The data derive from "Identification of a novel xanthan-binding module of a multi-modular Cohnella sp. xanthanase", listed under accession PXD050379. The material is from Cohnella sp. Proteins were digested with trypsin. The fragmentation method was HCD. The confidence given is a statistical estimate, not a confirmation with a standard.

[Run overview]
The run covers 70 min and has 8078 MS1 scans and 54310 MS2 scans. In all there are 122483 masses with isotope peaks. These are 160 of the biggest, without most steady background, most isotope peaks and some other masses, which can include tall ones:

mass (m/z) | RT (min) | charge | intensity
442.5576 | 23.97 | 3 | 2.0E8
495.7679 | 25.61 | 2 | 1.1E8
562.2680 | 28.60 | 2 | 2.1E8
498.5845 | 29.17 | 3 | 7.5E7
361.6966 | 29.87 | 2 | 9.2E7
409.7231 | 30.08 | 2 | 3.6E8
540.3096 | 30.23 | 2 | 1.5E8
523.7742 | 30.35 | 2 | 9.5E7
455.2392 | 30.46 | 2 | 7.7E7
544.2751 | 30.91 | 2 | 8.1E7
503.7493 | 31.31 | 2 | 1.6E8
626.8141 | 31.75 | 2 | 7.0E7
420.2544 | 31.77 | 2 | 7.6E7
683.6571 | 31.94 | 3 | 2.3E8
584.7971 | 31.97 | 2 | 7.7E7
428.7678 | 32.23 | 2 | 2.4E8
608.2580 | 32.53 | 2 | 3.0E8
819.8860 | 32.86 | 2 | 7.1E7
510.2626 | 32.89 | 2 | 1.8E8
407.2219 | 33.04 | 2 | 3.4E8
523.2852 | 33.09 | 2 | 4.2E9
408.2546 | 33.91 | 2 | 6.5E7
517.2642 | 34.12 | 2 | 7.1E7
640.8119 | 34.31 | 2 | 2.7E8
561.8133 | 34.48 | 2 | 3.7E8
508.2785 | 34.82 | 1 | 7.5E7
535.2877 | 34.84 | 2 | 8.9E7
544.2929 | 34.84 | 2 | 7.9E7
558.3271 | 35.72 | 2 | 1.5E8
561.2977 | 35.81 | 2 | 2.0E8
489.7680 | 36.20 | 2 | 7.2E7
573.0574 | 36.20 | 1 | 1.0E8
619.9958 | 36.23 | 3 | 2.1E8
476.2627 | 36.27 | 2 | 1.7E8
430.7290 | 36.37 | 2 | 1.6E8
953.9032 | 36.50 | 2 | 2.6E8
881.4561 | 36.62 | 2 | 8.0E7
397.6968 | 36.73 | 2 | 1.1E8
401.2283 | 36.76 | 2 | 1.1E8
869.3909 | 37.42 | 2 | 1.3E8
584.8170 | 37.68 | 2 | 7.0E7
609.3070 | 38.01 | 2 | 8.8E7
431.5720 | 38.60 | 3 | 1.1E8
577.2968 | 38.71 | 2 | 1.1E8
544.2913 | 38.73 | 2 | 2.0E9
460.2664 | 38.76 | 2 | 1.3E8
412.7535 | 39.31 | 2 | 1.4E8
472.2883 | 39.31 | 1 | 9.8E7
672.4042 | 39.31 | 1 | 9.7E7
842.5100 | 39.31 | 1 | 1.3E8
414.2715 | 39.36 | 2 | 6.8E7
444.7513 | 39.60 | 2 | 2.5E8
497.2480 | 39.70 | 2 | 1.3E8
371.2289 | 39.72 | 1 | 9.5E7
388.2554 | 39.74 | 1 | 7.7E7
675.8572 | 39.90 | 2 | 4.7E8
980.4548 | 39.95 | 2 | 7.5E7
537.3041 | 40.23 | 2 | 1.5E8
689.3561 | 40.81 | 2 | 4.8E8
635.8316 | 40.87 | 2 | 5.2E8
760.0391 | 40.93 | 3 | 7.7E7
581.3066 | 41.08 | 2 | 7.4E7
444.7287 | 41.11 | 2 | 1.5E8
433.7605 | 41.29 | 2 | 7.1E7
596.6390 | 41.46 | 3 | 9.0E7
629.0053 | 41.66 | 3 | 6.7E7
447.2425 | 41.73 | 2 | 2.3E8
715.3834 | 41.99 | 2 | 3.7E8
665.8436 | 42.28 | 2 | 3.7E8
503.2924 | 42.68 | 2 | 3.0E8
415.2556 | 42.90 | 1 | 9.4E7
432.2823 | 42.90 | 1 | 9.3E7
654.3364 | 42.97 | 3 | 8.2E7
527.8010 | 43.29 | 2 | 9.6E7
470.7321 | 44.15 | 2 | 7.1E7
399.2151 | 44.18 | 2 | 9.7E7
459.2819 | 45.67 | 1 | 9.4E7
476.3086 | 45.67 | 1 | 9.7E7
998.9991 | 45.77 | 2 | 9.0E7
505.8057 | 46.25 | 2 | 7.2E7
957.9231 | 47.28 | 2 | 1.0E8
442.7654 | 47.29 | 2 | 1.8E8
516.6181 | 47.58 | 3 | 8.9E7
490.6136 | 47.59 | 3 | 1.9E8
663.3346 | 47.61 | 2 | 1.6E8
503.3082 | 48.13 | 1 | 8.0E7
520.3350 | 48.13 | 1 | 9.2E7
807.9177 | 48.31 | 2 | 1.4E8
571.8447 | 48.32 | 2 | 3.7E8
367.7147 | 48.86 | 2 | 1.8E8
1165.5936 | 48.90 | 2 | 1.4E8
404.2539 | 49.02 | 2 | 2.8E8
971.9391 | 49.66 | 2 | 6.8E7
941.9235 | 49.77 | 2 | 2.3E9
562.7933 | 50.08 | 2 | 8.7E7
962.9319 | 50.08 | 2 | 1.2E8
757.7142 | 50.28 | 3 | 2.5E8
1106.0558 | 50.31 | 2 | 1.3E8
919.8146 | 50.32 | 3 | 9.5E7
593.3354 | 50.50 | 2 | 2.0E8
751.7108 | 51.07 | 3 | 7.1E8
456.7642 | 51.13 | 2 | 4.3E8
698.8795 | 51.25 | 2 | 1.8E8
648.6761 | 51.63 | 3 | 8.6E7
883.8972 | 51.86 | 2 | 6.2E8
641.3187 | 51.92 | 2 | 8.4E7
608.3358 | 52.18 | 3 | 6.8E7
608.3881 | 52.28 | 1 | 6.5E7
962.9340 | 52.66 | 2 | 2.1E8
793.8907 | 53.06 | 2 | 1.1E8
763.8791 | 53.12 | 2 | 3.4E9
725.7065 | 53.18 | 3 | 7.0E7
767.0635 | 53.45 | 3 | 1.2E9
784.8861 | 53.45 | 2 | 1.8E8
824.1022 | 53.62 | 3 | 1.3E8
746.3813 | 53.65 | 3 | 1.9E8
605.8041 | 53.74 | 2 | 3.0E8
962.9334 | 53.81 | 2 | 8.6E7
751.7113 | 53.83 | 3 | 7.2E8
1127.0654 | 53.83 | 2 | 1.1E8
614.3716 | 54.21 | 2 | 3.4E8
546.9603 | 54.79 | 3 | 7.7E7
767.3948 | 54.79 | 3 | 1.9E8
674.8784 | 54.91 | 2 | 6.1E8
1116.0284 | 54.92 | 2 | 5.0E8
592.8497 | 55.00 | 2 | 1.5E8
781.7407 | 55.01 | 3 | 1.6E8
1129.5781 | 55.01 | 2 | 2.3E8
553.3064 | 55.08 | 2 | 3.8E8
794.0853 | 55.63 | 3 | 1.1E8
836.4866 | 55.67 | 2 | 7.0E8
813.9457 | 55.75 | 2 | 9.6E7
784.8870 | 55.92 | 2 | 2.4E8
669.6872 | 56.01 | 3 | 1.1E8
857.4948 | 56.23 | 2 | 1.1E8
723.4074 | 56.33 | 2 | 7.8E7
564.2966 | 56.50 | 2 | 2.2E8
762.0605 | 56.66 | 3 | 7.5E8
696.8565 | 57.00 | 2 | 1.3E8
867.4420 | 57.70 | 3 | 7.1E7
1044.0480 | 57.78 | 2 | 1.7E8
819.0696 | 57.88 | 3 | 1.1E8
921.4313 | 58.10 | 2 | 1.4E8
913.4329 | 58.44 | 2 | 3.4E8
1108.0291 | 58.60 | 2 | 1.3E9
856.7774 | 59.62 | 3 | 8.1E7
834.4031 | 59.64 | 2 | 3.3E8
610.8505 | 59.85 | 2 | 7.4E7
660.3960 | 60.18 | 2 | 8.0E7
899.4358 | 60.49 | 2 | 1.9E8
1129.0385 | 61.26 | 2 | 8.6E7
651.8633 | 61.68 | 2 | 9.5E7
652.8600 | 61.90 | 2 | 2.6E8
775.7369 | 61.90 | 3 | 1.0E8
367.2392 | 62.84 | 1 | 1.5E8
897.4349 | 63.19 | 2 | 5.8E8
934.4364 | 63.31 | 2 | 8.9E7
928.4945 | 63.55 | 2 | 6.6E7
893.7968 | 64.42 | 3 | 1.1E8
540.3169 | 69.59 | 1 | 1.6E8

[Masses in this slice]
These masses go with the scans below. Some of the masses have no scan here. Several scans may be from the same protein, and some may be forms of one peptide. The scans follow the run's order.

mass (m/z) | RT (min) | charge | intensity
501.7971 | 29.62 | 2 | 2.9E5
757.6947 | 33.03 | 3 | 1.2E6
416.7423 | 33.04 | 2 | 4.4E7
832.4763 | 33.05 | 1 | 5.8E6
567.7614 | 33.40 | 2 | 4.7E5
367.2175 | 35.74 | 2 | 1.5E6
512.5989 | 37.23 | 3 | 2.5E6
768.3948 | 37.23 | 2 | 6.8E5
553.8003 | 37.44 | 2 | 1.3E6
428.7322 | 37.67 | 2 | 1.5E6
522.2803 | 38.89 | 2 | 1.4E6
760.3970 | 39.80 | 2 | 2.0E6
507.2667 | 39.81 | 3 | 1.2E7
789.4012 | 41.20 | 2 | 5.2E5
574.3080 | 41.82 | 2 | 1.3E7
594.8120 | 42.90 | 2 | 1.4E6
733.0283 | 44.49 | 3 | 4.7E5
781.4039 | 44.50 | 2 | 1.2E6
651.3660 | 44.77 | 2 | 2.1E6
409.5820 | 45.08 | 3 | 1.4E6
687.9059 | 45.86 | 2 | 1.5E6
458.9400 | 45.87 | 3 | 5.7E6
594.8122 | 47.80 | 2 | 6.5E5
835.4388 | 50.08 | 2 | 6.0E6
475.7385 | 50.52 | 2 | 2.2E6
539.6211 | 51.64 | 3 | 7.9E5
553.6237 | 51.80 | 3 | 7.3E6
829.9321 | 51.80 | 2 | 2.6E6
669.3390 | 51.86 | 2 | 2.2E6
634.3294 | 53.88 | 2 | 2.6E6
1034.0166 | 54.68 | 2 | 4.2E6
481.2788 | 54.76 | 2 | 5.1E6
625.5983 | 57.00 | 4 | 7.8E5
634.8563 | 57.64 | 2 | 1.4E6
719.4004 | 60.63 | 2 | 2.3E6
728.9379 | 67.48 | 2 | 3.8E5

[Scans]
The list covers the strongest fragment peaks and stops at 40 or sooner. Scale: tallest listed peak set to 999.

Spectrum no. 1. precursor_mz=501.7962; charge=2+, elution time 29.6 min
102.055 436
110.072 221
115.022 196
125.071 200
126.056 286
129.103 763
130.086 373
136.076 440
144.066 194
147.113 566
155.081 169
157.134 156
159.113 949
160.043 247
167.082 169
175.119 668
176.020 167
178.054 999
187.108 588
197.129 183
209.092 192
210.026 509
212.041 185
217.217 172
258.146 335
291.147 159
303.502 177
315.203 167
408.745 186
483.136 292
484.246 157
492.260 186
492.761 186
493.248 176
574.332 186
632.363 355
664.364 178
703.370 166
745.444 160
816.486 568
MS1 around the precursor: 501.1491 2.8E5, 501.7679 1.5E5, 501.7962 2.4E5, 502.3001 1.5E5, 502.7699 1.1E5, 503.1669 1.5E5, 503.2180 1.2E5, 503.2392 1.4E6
Top hit: SVAIIEKDK 0.95
Source protein: Dihydrolipoyl dehydrogenase (lpdA, A0ABT6TEY0, Cohnella hashimotonis)
Marked peaks:
102.055 immonium E
129.103 y1-H2O
130.086 y1-NH3
147.113 y1
159.113 a2
187.108 b2
258.146 b3
408.745 y7++
632.363 y5
745.444 y6
816.486 y7

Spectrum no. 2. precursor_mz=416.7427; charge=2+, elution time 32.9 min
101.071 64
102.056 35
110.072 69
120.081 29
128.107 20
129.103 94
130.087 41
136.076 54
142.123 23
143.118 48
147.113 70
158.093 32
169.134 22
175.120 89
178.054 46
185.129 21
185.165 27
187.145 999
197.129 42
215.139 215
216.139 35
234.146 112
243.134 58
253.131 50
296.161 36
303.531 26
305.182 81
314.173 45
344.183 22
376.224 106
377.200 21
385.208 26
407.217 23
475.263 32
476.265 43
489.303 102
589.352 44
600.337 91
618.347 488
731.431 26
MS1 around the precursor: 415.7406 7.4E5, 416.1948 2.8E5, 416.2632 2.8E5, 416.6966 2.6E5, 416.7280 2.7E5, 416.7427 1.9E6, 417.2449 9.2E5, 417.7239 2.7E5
Top hit: TIEIAASK 0.99
Source protein: HU family DNA-binding protein (KB449_30905, A0ABT6TRA5, Cohnella hashimotonis)
Marked peaks:
102.056 immonium E
129.103 y1-H2O
130.087 y1-NH3
147.113 y1
185.129 internal IA
187.145 a2
197.129 b2-H2O
215.139 b2
234.146 y2
243.134 internal IE
296.161 internal EIA-H2O
305.182 y3
314.173 internal EIA
344.183 b3
385.208 internal EIAA
489.303 y5
600.337 y6-H2O
618.347 y6
731.431 y7

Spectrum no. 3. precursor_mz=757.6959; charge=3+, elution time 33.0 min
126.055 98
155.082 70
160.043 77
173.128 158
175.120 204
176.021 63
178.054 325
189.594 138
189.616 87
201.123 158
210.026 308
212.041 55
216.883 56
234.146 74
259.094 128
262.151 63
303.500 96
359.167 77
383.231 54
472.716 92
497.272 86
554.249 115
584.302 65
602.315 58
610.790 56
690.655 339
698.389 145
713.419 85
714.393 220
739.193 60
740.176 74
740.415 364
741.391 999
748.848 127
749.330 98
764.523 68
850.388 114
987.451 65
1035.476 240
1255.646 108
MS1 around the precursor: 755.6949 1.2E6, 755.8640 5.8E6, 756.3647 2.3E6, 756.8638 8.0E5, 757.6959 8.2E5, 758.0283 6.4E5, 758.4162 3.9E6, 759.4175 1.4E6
Top hit: VTPGVEAHTHDYISTGQQDSK via the M+1 peak 0.60
Source protein: Diaminopimelate decarboxylase (lysA, A0ABT6TF09, Cohnella hashimotonis), if the peptide is right
Marked peaks:
173.128 a2
201.123 b2
234.146 y2
690.655 y19+++
850.388 y8
1035.476 y19++

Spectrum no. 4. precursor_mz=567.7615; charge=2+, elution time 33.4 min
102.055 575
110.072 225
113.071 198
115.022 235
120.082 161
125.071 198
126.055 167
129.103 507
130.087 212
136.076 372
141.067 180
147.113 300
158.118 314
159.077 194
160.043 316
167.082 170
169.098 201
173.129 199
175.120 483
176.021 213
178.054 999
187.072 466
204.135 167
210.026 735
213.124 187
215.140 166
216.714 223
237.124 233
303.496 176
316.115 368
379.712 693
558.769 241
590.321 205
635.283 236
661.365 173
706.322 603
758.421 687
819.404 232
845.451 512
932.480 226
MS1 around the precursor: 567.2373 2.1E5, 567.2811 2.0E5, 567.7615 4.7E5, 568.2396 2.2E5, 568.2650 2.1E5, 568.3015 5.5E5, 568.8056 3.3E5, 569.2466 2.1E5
Top hit: ADELANADMGK 0.99
Source protein: Nucleoid-associated protein KB449_28170 (KB449_28170, A0ABT6TRH9, Cohnella hashimotonis)
Marked peaks:
102.055 immonium E
129.103 y1-H2O
130.087 y1-NH3
147.113 y1
159.077 a2
187.072 b2
204.135 y2
316.115 b3
635.283 y6
706.322 y7
819.404 y8

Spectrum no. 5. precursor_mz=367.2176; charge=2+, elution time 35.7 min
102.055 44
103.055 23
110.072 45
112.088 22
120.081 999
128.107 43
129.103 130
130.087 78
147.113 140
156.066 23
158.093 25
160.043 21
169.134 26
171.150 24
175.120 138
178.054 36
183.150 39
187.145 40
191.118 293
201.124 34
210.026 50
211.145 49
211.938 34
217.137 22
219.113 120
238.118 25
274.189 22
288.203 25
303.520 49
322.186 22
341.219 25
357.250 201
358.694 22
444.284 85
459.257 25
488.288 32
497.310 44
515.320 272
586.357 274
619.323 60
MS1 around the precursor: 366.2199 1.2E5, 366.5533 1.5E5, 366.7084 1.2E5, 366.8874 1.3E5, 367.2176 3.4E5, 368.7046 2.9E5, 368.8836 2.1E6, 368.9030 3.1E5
Top hit: FAASPLK 0.99
Source protein: Trypsin-like peptidase domain-containing protein (KB449_36150, A0ABT6TUB9, Cohnella hashimotonis)
Marked peaks:
120.081 immonium F
129.103 y1-H2O
130.087 y1-NH3
147.113 y1
183.150 internal PL-CO
191.118 a2
211.145 internal PL
219.113 b2
357.250 y3
444.284 y4
497.310 y5-H2O
515.320 y5
586.357 y6

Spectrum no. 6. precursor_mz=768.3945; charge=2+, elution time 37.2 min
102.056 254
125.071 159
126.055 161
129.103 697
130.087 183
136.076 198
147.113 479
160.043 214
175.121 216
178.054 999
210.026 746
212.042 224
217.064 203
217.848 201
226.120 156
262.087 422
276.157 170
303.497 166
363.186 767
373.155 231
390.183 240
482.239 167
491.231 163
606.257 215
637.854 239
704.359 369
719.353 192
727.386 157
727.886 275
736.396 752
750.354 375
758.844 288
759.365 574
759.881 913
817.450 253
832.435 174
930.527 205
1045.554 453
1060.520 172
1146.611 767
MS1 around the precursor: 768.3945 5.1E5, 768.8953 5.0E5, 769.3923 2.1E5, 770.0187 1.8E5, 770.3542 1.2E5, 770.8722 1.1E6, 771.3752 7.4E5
Top hit: M[Oxidation]NKTDLINNISEK 0.99
Source protein: HU family DNA-binding protein (KB449_30905, A0ABT6TRA5, Cohnella hashimotonis)
Marked peaks:
102.056 immonium E
129.103 y1-H2O
130.087 y1-NH3
147.113 y1
262.087 b2
276.157 y2
363.186 y3
373.155 b3-NH3
390.183 b3
491.231 b4
606.257 b5
637.854 y11++
704.359 y6
719.353 b6
736.396 parent-CH4SO++
759.881 parent-NH3++
817.450 y7
832.435 b7
930.527 y8
1045.554 y9
1060.520 b9
1146.611 y10

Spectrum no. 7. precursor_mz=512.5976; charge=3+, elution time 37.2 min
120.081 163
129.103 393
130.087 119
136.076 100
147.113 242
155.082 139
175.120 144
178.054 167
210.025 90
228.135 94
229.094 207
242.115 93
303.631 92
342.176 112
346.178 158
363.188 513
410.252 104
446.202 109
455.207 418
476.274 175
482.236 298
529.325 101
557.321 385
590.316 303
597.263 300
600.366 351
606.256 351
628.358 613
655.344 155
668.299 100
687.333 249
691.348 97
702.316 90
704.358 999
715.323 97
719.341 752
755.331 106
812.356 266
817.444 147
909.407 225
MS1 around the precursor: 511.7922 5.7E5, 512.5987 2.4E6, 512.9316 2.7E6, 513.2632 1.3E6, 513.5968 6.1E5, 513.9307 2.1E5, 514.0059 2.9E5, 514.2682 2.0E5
Same neutral mass as scan 6, in a different charge state and at about the same time. Recurring here: scan 6's b5, b6, y1, y3, y6 and y7.
Top hit: M[Oxidation]NKTDLINNISEK 0.99
Source protein: HU family DNA-binding protein (KB449_30905, A0ABT6TRA5, Cohnella hashimotonis)
Marked peaks:
129.103 y1-H2O
130.087 y1-NH3
147.113 y1
228.135 internal IN
229.094 internal NN
303.631 b5++
342.176 internal INN
363.188 y3
476.274 y4
590.316 y5
606.256 b5
655.344 b6-CH4SO
687.333 y6-NH3
691.348 a6
702.316 b6-NH3
704.358 y6
719.341 b6
817.444 y7

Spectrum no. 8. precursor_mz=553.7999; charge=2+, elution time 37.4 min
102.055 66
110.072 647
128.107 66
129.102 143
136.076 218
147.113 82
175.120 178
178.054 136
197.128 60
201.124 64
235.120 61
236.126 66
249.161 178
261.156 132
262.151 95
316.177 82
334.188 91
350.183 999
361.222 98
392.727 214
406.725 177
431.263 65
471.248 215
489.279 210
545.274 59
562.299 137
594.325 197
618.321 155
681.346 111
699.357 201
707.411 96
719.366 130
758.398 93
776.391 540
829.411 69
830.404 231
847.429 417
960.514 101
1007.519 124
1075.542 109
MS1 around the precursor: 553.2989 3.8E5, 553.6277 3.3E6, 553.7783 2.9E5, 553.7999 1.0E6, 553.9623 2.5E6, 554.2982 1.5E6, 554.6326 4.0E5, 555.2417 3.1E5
Top hit: VGDQIYAVGGK 0.99
Source protein: Trypsin-like peptidase domain-containing protein (KB449_36150, A0ABT6TUB9, Cohnella hashimotonis)
Marked peaks:
129.102 a2
136.076 immonium Y
147.113 y1
261.156 y3
431.263 y5
594.325 y6
707.411 y7
829.411 b8-NH3
1007.519 y10

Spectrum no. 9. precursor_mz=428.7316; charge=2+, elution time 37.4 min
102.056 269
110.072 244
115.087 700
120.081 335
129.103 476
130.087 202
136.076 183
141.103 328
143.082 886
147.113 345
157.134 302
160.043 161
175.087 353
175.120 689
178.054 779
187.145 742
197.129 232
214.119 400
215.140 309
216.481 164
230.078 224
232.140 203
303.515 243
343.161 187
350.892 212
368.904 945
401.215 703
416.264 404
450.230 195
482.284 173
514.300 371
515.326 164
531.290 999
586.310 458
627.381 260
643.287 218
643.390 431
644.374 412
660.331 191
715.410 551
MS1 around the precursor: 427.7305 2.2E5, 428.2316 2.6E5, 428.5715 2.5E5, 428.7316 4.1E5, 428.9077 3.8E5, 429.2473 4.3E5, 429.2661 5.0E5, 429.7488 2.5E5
Top hit: NDLLPER 0.45
Source protein: Diaminopimelate decarboxylase (lysA, A0ABT6TF09, Cohnella hashimotonis), if the peptide is right
Marked peaks:
102.056 immonium E
175.120 y1
230.078 b2
343.161 b3
401.215 y3
514.300 y4
627.381 y5

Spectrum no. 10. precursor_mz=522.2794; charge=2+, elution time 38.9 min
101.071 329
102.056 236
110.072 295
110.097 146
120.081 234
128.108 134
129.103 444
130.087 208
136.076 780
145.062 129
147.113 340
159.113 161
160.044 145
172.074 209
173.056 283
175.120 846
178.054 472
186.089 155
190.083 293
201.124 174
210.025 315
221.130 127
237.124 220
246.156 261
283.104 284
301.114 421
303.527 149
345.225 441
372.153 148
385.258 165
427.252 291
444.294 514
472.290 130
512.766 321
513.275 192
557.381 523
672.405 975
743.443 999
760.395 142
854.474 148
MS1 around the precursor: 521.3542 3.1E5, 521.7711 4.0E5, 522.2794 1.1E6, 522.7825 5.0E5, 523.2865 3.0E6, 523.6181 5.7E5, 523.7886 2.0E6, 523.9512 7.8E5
Top hit: DGQADLVVAR 0.99
Source protein: Diaminopimelate decarboxylase (lysA, A0ABT6TF09, Cohnella hashimotonis)
Marked peaks:
101.071 immonium Q
145.062 a2
173.056 b2
175.120 y1
186.089 internal GQ
246.156 y2
283.104 b3-H2O
301.114 b3
345.225 y3
372.153 b4
427.252 y8-H2O++
444.294 y4
513.275 parent-H2O++
557.381 y5
672.405 y6
743.443 y7
854.474 y8-NH3

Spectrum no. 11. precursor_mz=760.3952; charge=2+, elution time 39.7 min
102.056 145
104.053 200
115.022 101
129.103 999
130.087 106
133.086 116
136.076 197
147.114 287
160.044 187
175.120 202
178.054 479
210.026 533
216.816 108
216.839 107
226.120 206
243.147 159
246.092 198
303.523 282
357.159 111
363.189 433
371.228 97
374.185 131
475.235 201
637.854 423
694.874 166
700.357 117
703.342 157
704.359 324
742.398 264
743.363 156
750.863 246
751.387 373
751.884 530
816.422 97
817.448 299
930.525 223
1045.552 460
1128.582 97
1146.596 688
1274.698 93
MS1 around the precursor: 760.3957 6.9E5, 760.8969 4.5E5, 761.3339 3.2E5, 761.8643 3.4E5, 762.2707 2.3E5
Compared with scan 7, this peptide measures about 16.00 Da lighter. Shared peaks include scan 7's y1, y3, y6 and y7. Moved by the same mass: that scan's b6 to 703.342.
Top hit: MNKTDLINNISEK 0.99
Source protein: HU family DNA-binding protein (KB449_30905, A0ABT6TRA5, Cohnella hashimotonis)
Marked peaks:
102.056 immonium E
104.053 immonium M
129.103 y1-H2O
130.087 y1-NH3
147.114 y1
243.147 internal NK
246.092 b2
357.159 b3-NH3
363.189 y3
374.185 b3
475.235 b4
637.854 y11++
694.874 y12++
703.342 b6
704.359 y6
751.387 parent-H2O++
751.884 parent-NH3++
816.422 b7
817.448 y7
930.525 y8
1045.552 y9
1128.582 y10-H2O
1146.596 y10
1274.698 y11

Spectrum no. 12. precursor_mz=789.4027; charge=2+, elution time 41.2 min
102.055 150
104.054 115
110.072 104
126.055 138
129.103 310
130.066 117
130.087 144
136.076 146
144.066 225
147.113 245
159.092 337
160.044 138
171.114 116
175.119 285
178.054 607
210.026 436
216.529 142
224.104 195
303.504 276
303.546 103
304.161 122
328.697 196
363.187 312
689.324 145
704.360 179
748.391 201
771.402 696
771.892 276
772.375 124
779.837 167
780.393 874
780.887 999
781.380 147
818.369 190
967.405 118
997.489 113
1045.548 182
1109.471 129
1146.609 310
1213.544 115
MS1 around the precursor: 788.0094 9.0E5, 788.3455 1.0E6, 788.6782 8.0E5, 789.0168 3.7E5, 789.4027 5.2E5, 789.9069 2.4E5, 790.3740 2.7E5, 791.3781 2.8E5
Compared with scan 6, this peptide measures about 42.02 Da heavier. The peaks in common include that scan's y1, y3, y6, y9 and y10.
Top hit: [Acetyl]-M[Oxidation]NKTDLINNISEK 0.85
Source protein: HU family DNA-binding protein (KB449_30905, A0ABT6TRA5, Cohnella hashimotonis)
Marked peaks:
102.055 immonium E
104.054 immonium M
129.103 y1-H2O
130.087 y1-NH3
147.113 y1
363.187 y3
704.360 y6
780.393 parent-H2O++
780.887 parent-NH3++
1045.548 y9
1146.609 y10

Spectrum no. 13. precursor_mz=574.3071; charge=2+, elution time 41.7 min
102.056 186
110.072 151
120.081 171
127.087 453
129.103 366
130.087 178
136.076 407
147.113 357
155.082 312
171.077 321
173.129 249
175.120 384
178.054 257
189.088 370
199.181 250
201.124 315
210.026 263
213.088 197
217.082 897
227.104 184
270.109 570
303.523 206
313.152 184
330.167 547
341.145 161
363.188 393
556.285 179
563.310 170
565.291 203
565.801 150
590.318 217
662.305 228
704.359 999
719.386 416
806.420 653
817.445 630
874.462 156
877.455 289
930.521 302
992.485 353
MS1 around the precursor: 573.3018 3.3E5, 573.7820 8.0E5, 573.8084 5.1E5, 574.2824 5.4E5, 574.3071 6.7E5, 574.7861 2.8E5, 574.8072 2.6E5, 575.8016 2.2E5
Top hit: TDLINNISEK via the M+1 peak 0.99
Source protein: HU family DNA-binding protein (KB449_30905, A0ABT6TRA5, Cohnella hashimotonis)
Marked peaks:
102.056 immonium E
129.103 y1-H2O
130.087 y1-NH3
147.113 y1
189.088 a2
217.082 b2
330.167 b3
363.188 y3
565.291 parent-NH3++
590.318 y5
704.359 y6
817.445 y7
930.521 y8

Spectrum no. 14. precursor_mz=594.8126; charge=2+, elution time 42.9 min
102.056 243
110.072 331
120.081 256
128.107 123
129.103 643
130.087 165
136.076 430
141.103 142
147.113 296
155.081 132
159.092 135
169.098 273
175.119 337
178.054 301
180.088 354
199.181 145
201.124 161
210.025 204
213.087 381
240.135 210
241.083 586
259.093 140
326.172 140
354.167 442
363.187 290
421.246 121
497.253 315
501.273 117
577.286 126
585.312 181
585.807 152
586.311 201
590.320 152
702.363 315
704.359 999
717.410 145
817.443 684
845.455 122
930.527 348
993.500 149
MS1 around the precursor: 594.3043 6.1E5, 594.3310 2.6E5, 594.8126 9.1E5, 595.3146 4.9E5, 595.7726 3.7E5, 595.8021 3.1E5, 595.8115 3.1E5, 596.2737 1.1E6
Against scan 11, this peptide measures about 331.17 Da lighter. The peaks in common include that scan's y1, y3, y6, y7 and y8.
Top hit: [Acetyl]-TDLINNISEK 0.70
Source protein: HU family DNA-binding protein (KB449_30905, A0ABT6TRA5, Cohnella hashimotonis), if the peptide is right
Marked peaks:
102.056 immonium E
129.103 y1-H2O
130.087 y1-NH3
147.113 y1
241.083 b2-H2O
259.093 b2
354.167 b3-H2O
363.187 y3
585.807 parent-H2O++
586.311 parent-H2O++ iso1
590.320 y5
704.359 y6
817.443 y7
930.527 y8

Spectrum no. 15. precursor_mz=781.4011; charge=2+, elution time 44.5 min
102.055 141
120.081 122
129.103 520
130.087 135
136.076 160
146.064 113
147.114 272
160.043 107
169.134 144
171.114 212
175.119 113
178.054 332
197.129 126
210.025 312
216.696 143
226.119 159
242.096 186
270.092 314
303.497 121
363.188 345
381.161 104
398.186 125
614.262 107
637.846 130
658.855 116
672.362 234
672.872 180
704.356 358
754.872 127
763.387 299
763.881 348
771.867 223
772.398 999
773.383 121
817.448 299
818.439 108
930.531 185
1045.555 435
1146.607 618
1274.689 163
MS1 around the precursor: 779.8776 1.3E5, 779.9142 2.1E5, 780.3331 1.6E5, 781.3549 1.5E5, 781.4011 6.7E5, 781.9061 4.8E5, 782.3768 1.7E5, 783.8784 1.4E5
Relative to scan 12, this peptide measures about 16.00 Da lighter. Recurring here: that scan's y1, y3, y6, y9 and y10.
Top hit: [Acetyl]-MNKTDLINNISEK 0.75 or MNK[Acetyl]TDLINNISEK 0.25
Source protein: HU family DNA-binding protein (KB449_30905, A0ABT6TRA5, Cohnella hashimotonis)
Marked peaks for the first candidate:
102.055 immonium E
129.103 y1-H2O
130.087 y1-NH3
146.064 a1
147.114 y1
270.092 b2-H2O
363.188 y3
398.186 b3-H2O
614.262 b5-H2O
637.846 y11++
704.356 y6
772.398 parent-H2O++
817.448 y7
930.531 y8
1045.555 y9
1146.607 y10
1274.689 y11

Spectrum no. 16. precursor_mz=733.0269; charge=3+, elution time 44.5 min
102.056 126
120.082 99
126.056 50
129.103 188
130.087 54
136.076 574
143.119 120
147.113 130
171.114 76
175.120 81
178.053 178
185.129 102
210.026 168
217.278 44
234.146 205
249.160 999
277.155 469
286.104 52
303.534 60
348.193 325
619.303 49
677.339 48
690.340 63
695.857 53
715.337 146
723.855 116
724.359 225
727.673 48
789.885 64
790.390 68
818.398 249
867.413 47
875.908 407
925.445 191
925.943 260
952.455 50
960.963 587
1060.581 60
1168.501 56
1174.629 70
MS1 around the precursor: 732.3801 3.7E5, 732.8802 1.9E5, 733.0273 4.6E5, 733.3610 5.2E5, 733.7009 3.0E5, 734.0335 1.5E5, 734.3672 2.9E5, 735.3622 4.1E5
Top hit: YIAVDGGMTDNPRPALYESK 0.99
Source protein: Diaminopimelate decarboxylase (lysA, A0ABT6TF09, Cohnella hashimotonis)
Marked peaks:
102.056 immonium E
129.103 y1-H2O
130.087 y1-NH3
136.076 immonium Y
143.119 internal AV-CO
147.113 y1
171.114 internal AV
185.129 internal IA
234.146 y2
249.160 a2
277.155 b2
348.193 b3
619.303 b6
695.857 y12++
789.885 y14++
790.390 y14++ iso1
818.398 y15++
875.908 y16++
925.445 y17++
925.943 y17++ iso1
952.455 y18-NH3++
960.963 y18++
1060.581 y9
1174.629 y10

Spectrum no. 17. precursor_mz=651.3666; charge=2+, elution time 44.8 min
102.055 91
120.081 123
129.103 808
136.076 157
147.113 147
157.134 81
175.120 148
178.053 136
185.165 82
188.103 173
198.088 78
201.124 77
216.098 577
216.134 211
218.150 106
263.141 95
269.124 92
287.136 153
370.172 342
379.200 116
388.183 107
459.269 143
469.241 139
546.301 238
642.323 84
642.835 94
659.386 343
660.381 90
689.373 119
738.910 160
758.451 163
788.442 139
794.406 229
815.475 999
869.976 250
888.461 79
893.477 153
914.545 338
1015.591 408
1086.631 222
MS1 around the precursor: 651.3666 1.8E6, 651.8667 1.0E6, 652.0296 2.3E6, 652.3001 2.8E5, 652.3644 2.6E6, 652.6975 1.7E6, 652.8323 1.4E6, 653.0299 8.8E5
Top hit: NTATVGVISGLNR 0.99
Source protein: Trypsin-like peptidase domain-containing protein (KB449_36150, A0ABT6TUB9, Cohnella hashimotonis)
Marked peaks:
175.120 y1
188.103 a2
198.088 b2-H2O
201.124 internal TV
216.098 b2
269.124 b3-H2O
287.136 b3
370.172 b4-H2O
388.183 b4
459.269 y4
469.241 b5-H2O
546.301 y5
659.386 y6
758.451 y7
815.475 y8
914.545 y9
1015.591 y10
1086.631 y11

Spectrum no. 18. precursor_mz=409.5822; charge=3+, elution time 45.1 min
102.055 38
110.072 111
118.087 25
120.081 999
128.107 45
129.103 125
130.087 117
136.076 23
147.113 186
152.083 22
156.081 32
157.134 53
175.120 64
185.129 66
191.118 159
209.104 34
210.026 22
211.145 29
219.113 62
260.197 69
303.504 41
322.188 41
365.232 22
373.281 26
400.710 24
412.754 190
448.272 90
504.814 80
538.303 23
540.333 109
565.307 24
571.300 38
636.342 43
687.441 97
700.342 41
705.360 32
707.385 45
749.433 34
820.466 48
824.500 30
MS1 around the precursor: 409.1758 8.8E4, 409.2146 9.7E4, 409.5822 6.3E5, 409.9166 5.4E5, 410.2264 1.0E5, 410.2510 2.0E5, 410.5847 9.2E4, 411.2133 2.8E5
Top hit: FALAHGTGVIIK 0.99
Source protein: Trypsin-like peptidase domain-containing protein (KB449_36150, A0ABT6TUB9, Cohnella hashimotonis)
Marked peaks:
110.072 immonium H
120.081 immonium F
129.103 y1-H2O
130.087 y1-NH3
147.113 y1
157.134 internal AL-CO
185.129 internal AL
191.118 a2
209.104 internal AH
219.113 b2
260.197 y2
322.188 internal LAH
373.281 y3
412.754 y8++
448.272 y9++
504.814 y10++
540.333 y11++
687.441 y7
824.500 y8

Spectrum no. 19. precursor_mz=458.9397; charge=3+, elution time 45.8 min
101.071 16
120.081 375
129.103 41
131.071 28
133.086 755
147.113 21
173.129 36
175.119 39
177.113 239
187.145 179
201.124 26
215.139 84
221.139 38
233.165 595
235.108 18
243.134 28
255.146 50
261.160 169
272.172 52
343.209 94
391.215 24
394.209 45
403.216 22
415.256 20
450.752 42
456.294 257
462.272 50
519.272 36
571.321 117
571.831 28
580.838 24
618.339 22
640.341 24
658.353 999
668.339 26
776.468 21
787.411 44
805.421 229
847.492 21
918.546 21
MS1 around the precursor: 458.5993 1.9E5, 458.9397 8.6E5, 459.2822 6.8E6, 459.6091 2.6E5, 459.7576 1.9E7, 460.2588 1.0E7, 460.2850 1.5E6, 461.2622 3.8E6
Relative to scan 2, the neutral mass is about 542.33 Da heavier. The peaks in common include that scan's b2 and y1. Shifted by that mass: scan 2's y2 to 776.468 (y7 here).
Top hit: TIEIAASKVPAFK 0.99
Source protein: HU family DNA-binding protein (KB449_30905, A0ABT6TRA5, Cohnella hashimotonis)
Marked peaks:
120.081 immonium F
129.103 y1-H2O
147.113 y1
187.145 a2
215.139 b2
462.272 y4
571.831 y11-H2O++
580.838 y11++
776.468 y7
918.546 y9

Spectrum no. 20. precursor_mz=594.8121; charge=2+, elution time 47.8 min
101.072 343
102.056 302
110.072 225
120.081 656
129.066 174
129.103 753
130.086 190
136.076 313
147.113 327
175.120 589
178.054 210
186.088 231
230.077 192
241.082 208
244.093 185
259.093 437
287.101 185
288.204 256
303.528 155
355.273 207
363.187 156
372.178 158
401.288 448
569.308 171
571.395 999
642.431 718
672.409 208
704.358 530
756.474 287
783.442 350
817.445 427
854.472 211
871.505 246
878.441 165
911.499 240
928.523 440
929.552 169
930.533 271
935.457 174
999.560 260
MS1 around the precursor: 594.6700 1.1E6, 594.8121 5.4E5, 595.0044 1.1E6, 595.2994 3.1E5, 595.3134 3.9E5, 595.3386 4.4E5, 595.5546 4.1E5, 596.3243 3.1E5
Compared with scan 11, this peptide measures about 331.17 Da lighter. Shared peaks include scan 11's y1, y3, y6, y7 and y8. Moved by the same mass: that scan's b6 to 372.178 (b3 here).
Top hit: [Acetyl]-TDLINNISEK 0.75
Source protein: HU family DNA-binding protein (KB449_30905, A0ABT6TRA5, Cohnella hashimotonis), if the peptide is right
Marked peaks:
102.056 immonium E
129.103 y1-H2O
130.086 y1-NH3
147.113 y1
241.082 b2-H2O
259.093 b2
363.187 y3
372.178 b3
704.358 y6
817.445 y7
930.533 y8

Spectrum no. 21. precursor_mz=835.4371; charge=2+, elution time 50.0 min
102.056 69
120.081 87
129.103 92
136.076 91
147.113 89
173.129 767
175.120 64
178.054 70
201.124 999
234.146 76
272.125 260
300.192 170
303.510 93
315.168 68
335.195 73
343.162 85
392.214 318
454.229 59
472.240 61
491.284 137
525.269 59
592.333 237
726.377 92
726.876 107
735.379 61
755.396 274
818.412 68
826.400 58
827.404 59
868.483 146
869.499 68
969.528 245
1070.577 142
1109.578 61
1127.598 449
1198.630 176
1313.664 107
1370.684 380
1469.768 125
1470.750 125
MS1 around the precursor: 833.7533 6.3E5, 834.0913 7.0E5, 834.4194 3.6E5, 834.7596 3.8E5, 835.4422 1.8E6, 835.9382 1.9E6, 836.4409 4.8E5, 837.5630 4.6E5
Top hit: SIVGDAGTTLYTVGTSK 0.99
Source protein: Diaminopimelate decarboxylase (lysA, A0ABT6TF09, Cohnella hashimotonis)
Marked peaks:
129.103 y1-H2O
136.076 immonium Y
147.113 y1
173.129 a2
201.124 b2
234.146 y2
272.125 internal VGD
300.192 b3
335.195 y3
343.162 internal VGDA
392.214 y4
454.229 b5-H2O
472.240 b5
491.284 y5
525.269 b6-H2O
592.333 y6
726.377 y15-H2O++
726.876 y15-H2O++ iso1
735.379 y15++
755.396 y7
868.483 y8
969.528 y9
1070.577 y10
1109.578 y11-H2O
1127.598 y11
1198.630 y12
1313.664 y13
1370.684 y14

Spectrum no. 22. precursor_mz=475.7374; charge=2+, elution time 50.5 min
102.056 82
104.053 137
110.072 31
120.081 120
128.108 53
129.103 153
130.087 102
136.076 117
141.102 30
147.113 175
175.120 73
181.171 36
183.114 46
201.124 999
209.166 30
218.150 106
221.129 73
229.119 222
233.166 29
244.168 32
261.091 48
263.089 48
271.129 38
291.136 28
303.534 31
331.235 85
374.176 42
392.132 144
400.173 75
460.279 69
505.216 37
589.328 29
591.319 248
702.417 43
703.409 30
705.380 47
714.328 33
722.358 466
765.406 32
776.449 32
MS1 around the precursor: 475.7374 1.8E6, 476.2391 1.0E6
Top hit: DLMMEIAK 0.99
Source protein: Probable DNA-directed RNA polymerase subunit delta (rpoE, A0ABT6TPU6, Cohnella hashimotonis)
Marked peaks:
102.056 immonium E
104.053 immonium M
129.103 y1-H2O
130.087 y1-NH3
147.113 y1
201.124 a2
218.150 y2
229.119 b2
261.091 internal ME
263.089 internal MM
331.235 y3
374.176 internal MEI
392.132 internal MME
460.279 y4
505.216 internal LMME
591.319 y5
722.358 y6

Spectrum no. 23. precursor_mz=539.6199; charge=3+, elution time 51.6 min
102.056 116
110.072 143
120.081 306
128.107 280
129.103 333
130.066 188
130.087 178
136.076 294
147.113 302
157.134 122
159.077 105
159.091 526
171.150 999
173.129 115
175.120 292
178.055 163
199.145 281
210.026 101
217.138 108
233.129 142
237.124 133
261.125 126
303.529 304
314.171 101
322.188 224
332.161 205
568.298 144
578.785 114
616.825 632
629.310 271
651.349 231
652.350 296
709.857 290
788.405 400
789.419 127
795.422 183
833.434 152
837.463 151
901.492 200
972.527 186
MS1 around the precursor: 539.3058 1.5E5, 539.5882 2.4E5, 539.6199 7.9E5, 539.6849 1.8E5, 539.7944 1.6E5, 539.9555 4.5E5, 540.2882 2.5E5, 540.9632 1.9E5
Top hit: VVDAPYALHSLEFR 0.99
Source protein: Peptidase M20 domain-containing protein 2 (KB449_20870, A0ABT6TKQ4, Cohnella hashimotonis)
Marked peaks:
102.056 immonium E
110.072 immonium H
120.081 immonium F
136.076 immonium Y
171.150 a2
175.120 y1
199.145 b2
233.129 internal PY-CO
261.125 internal PY
314.171 b3
322.188 y2
332.161 internal APY
568.298 y9++
616.825 y10++
651.349 y5
652.350 y11++
709.857 y12++
788.405 y6
901.492 y7
972.527 y8

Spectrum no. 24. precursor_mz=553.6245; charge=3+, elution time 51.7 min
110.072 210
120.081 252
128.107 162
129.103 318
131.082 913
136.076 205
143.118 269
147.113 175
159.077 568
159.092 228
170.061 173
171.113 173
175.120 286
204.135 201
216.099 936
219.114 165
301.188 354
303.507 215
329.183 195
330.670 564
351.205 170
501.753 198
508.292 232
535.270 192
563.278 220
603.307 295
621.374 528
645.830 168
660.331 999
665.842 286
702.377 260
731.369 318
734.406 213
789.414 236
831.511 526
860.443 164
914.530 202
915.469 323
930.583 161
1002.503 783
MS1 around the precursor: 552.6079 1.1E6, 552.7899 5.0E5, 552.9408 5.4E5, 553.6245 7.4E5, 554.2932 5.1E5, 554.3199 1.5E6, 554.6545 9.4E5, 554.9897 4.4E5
Top hit: SAGLSGAISGGAEHLFGK 0.90
Source protein: Protein-export membrane protein SecG (DFP98_13612, A0A3D9I6R2, Cohnella phaseoli)
Marked peaks:
110.072 immonium H
120.081 immonium F
129.103 y1-H2O
131.082 a2
143.118 internal GL-CO
147.113 y1
159.077 b2
171.113 internal GL
204.135 y2
216.099 b3
301.188 a4
329.183 b4
351.205 y3
501.753 y10++
645.830 b15-H2O++
665.842 y14++
915.469 y9
1002.503 y10

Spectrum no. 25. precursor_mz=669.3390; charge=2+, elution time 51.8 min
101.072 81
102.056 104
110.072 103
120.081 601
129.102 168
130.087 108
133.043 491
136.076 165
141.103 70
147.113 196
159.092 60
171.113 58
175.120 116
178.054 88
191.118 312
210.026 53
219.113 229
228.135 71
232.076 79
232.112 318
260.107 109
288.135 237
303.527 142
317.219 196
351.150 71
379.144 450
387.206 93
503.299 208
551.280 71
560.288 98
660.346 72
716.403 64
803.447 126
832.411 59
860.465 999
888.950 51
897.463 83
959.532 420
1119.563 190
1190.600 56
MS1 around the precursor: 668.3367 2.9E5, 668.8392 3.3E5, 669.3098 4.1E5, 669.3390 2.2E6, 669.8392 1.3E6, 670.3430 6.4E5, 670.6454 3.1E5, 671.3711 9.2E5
Top hit: FAC[Carbamidomethyl]VGSNVWGLK 0.99
Source protein: Probable DNA-directed RNA polymerase subunit delta (rpoE, A0ABT6TPU6, Cohnella hashimotonis)
Marked peaks:
120.081 immonium F
129.102 y1-H2O
130.087 y1-NH3
133.043 immonium C(cam)
147.113 y1
159.092 immonium W
171.113 internal GL
191.118 a2
219.113 b2
232.076 internal AC[Carbamidomethyl]
232.112 internal C[Carbamidomethyl]V-CO
260.107 internal C[Carbamidomethyl]V
317.219 y3
351.150 a3
379.144 b3
503.299 y4
551.280 y10-H2O++
560.288 y10++
803.447 y7
860.465 y8
959.532 y9
1119.563 y10
1190.600 y11

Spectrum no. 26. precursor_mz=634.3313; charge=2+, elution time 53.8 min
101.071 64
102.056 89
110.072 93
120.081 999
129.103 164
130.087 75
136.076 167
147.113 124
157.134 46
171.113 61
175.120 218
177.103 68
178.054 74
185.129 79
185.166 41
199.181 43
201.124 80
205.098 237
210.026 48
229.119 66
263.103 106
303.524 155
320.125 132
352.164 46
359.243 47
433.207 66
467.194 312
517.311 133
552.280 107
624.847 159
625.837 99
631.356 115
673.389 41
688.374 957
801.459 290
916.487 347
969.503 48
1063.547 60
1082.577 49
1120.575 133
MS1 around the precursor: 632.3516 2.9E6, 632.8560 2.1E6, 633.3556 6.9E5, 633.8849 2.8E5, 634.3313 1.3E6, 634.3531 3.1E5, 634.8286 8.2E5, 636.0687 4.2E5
Top hit: FGFDIGNGTALR 0.99
Source protein: Diaminopimelate decarboxylase (lysA, A0ABT6TF09, Cohnella hashimotonis)
Marked peaks:
120.081 immonium F
157.134 internal AL-CO
171.113 internal IG
175.120 y1
177.103 a2
185.129 internal AL
201.124 internal DI-CO
205.098 b2
229.119 internal DI
263.103 internal FD
320.125 internal GFD
352.164 b3
359.243 y3
433.207 internal GFDI
467.194 b4
517.311 y5
552.280 y11-NH3++
631.356 y6
688.374 y7
801.459 y8
916.487 y9
1063.547 y10
1120.575 y11

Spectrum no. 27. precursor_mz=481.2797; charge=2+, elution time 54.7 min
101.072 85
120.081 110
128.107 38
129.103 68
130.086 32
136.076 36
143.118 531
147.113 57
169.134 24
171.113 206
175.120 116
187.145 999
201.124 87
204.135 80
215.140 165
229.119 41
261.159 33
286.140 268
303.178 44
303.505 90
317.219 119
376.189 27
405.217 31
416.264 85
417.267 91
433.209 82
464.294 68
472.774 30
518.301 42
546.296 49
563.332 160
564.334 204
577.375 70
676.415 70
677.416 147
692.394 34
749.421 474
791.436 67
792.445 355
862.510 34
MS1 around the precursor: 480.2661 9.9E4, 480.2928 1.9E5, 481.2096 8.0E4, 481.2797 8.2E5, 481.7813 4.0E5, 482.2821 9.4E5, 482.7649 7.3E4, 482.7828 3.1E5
Top hit: GIDLFLQR 0.50 or GLDLFLQR 0.50
Source protein: Protein-export membrane protein SecG (DFP98_13612, A0A3D9I6R2, Cohnella phaseoli)
Marked peaks for the first candidate:
101.072 immonium Q
120.081 immonium F
143.118 a2
171.113 b2
175.120 y1
286.140 b3
303.178 y2
376.189 internal DLF
416.264 y3
518.301 a5
546.296 b5
563.332 y4
676.415 y5
791.436 y6

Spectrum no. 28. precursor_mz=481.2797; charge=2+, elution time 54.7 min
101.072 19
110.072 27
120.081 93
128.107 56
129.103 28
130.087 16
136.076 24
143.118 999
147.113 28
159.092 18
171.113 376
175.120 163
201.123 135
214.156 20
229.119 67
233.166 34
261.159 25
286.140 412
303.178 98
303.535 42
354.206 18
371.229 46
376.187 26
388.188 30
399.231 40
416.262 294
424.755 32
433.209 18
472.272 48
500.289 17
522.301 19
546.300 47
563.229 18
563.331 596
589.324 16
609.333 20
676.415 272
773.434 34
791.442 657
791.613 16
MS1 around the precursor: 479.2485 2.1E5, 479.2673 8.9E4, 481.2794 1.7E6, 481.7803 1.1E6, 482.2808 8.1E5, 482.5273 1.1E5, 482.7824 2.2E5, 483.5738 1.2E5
Top hit: GIDLFLQR 0.50 or GLDLFLQR 0.50
Source protein: Protein-export membrane protein SecG (DFP98_13612, A0A3D9I6R2, Cohnella phaseoli)
Marked peaks for the first candidate:
101.072 immonium Q
120.081 immonium F
143.118 a2
171.113 b2
175.120 y1
201.123 internal ID-CO
229.119 internal ID
233.166 internal LF-CO
261.159 internal LF
286.140 b3
303.178 y2
376.187 internal DLF
416.262 y3
472.272 parent-H2O++
563.331 y4
676.415 y5
773.434 y6-H2O
791.442 y6

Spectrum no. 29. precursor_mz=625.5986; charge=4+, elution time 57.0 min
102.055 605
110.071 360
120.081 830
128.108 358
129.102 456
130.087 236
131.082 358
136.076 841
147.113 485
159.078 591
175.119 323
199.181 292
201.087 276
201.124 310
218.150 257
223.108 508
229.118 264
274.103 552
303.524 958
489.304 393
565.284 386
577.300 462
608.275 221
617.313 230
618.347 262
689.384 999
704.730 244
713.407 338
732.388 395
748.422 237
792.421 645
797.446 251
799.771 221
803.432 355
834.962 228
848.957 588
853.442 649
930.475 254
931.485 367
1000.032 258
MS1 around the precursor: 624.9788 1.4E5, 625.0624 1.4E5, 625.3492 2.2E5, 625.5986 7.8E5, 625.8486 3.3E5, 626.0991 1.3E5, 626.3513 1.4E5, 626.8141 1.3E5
Top hit: TGDLLGVHLVGPHATDLIAEASLAK via the M+1 peak 0.90
Source protein: Dihydrolipoyl dehydrogenase (lpdA, A0ABT6TEY0, Cohnella hashimotonis)
Marked peaks:
102.055 immonium E
110.071 immonium H
129.102 y1-H2O
130.087 y1-NH3
131.082 a2
147.113 y1
159.078 b2
201.124 y2-NH3
218.150 y2
274.103 b3
489.304 y5
618.347 y6
689.384 y7
704.730 y21+++
792.421 b16++
799.771 y24+++
848.957 b17++

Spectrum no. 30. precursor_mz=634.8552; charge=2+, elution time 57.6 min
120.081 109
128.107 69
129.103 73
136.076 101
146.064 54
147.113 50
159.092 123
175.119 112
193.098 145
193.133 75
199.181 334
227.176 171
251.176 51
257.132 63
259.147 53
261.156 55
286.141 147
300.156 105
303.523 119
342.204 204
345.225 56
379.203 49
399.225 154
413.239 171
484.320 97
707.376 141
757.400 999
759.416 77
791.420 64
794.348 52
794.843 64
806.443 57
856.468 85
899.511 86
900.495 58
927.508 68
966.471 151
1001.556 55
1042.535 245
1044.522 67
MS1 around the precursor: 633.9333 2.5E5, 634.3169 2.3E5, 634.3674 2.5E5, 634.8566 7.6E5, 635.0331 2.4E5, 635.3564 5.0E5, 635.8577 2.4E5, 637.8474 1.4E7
Top hit: LLDAVPWEIGR 0.99
Source protein: Dihydrolipoyl dehydrogenase (lpdA, A0ABT6TEY0, Cohnella hashimotonis)
Marked peaks:
159.092 immonium W
175.119 y1
199.181 a2
227.176 b2
286.141 internal DAV
300.156 internal LDA
342.204 b3
345.225 y3
379.203 y6++
399.225 internal LDAV
413.239 b4
757.400 y6
856.468 y7
927.508 y8
1042.535 y9

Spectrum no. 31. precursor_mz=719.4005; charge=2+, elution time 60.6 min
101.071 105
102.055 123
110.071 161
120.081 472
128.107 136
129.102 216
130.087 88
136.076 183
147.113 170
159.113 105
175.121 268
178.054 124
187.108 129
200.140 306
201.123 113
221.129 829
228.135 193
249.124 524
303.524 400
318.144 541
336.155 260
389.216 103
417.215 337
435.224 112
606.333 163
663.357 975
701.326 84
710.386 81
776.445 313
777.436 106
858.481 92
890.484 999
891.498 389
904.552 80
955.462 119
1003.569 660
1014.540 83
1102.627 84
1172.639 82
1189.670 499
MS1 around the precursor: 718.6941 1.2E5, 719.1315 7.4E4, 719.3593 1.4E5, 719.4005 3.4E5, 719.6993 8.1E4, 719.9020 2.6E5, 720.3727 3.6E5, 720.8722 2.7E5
Top hit: TFSVINLGGGFGIR 0.99
Source protein: Diaminopimelate decarboxylase (lysA, A0ABT6TF09, Cohnella hashimotonis)
Marked peaks:
120.081 immonium F
159.113 internal SV-CO
175.121 y1
187.108 internal SV
200.140 internal IN-CO
221.129 a2
228.135 internal IN
249.124 b2
318.144 b3-H2O
336.155 b3
417.215 b4-H2O
435.224 b4
606.333 y6
663.357 y7
710.386 parent-H2O++
776.445 y8
890.484 y9
1003.569 y10
1102.627 y11
1172.639 y12-NH3
1189.670 y12

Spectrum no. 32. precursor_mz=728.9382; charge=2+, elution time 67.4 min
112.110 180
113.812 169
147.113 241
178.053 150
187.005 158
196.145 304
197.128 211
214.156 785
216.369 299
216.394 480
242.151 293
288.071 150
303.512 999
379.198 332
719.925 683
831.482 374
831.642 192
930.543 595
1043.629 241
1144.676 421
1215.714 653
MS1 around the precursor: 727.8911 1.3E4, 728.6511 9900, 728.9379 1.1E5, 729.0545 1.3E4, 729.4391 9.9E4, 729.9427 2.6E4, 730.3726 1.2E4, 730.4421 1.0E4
Top hit: QIATLVELSELLK 0.99
Source protein: Trypsin-like peptidase domain-containing protein (KB449_36150, A0ABT6TUB9, Cohnella hashimotonis)
Marked peaks:
147.113 y1
214.156 a2
242.151 b2
719.925 parent-H2O++
831.482 y7
930.543 y8
1043.629 y9
1144.676 y10
1215.714 y11

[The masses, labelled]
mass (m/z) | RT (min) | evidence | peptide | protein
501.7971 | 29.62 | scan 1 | SVAIIEKDK | lpdA
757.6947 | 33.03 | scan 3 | VTPGVEAHTHDYISTGQQDSK via the M+1 peak (uncertain) | lysA, if the peptide is right
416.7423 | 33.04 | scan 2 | TIEIAASK | HU family DNA-binding protein (A0ABT6TRA5)
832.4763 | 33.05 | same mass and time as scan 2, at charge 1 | TIEIAASK | HU family DNA-binding protein (A0ABT6TRA5)
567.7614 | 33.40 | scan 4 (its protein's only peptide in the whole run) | ADELANADMGK | Nucleoid-associated protein KB449_28170 (A0ABT6TRH9) (rests on one peptide)
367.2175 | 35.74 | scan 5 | FAASPLK | Trypsin-like peptidase domain-containing protein (A0ABT6TUB9)
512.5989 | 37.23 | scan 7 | M[Oxidation]NKTDLINNISEK | HU family DNA-binding protein (A0ABT6TRA5)
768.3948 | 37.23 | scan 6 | M[Oxidation]NKTDLINNISEK | HU family DNA-binding protein (A0ABT6TRA5)
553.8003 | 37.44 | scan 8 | VGDQIYAVGGK | Trypsin-like peptidase domain-containing protein (A0ABT6TUB9)
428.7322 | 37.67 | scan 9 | NDLLPER (only a guess) | lysA, if the peptide is right
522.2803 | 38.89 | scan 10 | DGQADLVVAR | lysA
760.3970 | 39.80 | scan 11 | MNKTDLINNISEK | HU family DNA-binding protein (A0ABT6TRA5)
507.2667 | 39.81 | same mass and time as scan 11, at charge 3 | MNKTDLINNISEK | HU family DNA-binding protein (A0ABT6TRA5)
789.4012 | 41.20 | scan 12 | [Acetyl]-M[Oxidation]NKTDLINNISEK | HU family DNA-binding protein (A0ABT6TRA5)
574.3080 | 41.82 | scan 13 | TDLINNISEK via the M+1 peak | HU family DNA-binding protein (A0ABT6TRA5)
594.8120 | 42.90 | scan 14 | [Acetyl]-TDLINNISEK (uncertain) | HU family DNA-binding protein (A0ABT6TRA5), if the peptide is right
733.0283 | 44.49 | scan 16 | YIAVDGGMTDNPRPALYESK | lysA
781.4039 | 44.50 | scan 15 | [Acetyl]-MNKTDLINNISEK (site uncertain) | HU family DNA-binding protein (A0ABT6TRA5)
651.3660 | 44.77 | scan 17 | NTATVGVISGLNR | Trypsin-like peptidase domain-containing protein (A0ABT6TUB9)
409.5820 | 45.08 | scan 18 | FALAHGTGVIIK | Trypsin-like peptidase domain-containing protein (A0ABT6TUB9)
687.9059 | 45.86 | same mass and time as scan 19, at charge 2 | TIEIAASKVPAFK | HU family DNA-binding protein (A0ABT6TRA5)
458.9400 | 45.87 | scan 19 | TIEIAASKVPAFK | HU family DNA-binding protein (A0ABT6TRA5)
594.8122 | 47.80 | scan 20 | [Acetyl]-TDLINNISEK (uncertain) | HU family DNA-binding protein (A0ABT6TRA5), if the peptide is right
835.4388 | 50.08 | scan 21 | SIVGDAGTTLYTVGTSK | lysA
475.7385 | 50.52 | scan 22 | DLMMEIAK | rpoE
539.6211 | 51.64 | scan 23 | VVDAPYALHSLEFR | Peptidase M20 domain-containing protein 2 (A0ABT6TKQ4)
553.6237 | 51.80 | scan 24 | SAGLSGAISGGAEHLFGK | Protein-export membrane protein SecG (A0A3D9I6R2)
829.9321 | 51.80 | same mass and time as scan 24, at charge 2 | SAGLSGAISGGAEHLFGK | Protein-export membrane protein SecG (A0A3D9I6R2)
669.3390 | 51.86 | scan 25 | FAC[Carbamidomethyl]VGSNVWGLK | rpoE
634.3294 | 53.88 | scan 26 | FGFDIGNGTALR | lysA
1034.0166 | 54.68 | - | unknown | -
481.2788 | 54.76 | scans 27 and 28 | GIDLFLQR (I or L uncertain) | Protein-export membrane protein SecG (A0A3D9I6R2)
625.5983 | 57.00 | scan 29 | TGDLLGVHLVGPHATDLIAEASLAK via the M+1 peak | lpdA
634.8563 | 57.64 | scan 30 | LLDAVPWEIGR | lpdA
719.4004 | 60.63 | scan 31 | TFSVINLGGGFGIR | lysA
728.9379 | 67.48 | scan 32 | QIATLVELSELLK | Trypsin-like peptidase domain-containing protein (A0ABT6TUB9)

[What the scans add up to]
- Scans 1, 29 and 30: 3 peptides of Dihydrolipoyl dehydrogenase (lpdA, A0ABT6TEY0, Cohnella hashimotonis). These scans cover residues 29-37 and 417-452 of its 479 residues.
- Scans 2, 6, 7, 11, 12, 13, 15 and 19: 4 peptides of HU family DNA-binding protein (KB449_30905, A0ABT6TRA5, Cohnella hashimotonis). These scans cover residues 1-13 and 68-80 of its 90 residues. Scans 14 and 20 may belong here too.
- Scans 5, 8, 17, 18 and 32: 5 peptides of Trypsin-like peptidase domain-containing protein (KB449_36150, A0ABT6TUB9, Cohnella hashimotonis). These scans cover residues 103-114, 170-176, 196-208 and 319-342 of its 373 residues.
- Scans 10, 16, 21, 26 and 31: 5 peptides of Diaminopimelate decarboxylase (lysA, A0ABT6TF09, Cohnella hashimotonis). These scans cover residues 177-188, 239-252, 294-310, 318-337 and 411-420 of its 443 residues. Scans 3 and 9 may belong here too.
- Scans 22 and 25: 2 peptides of Probable DNA-directed RNA polymerase subunit delta (rpoE, A0ABT6TPU6, Cohnella hashimotonis). These scans cover residues 38-45 and 71-82 of its 196 residues.
- Scans 24, 27 and 28: 2 peptides of Protein-export membrane protein SecG (DFP98_13612, A0A3D9I6R2, Cohnella phaseoli). These scans cover residues 27-44 and 49-56 of its 78 residues.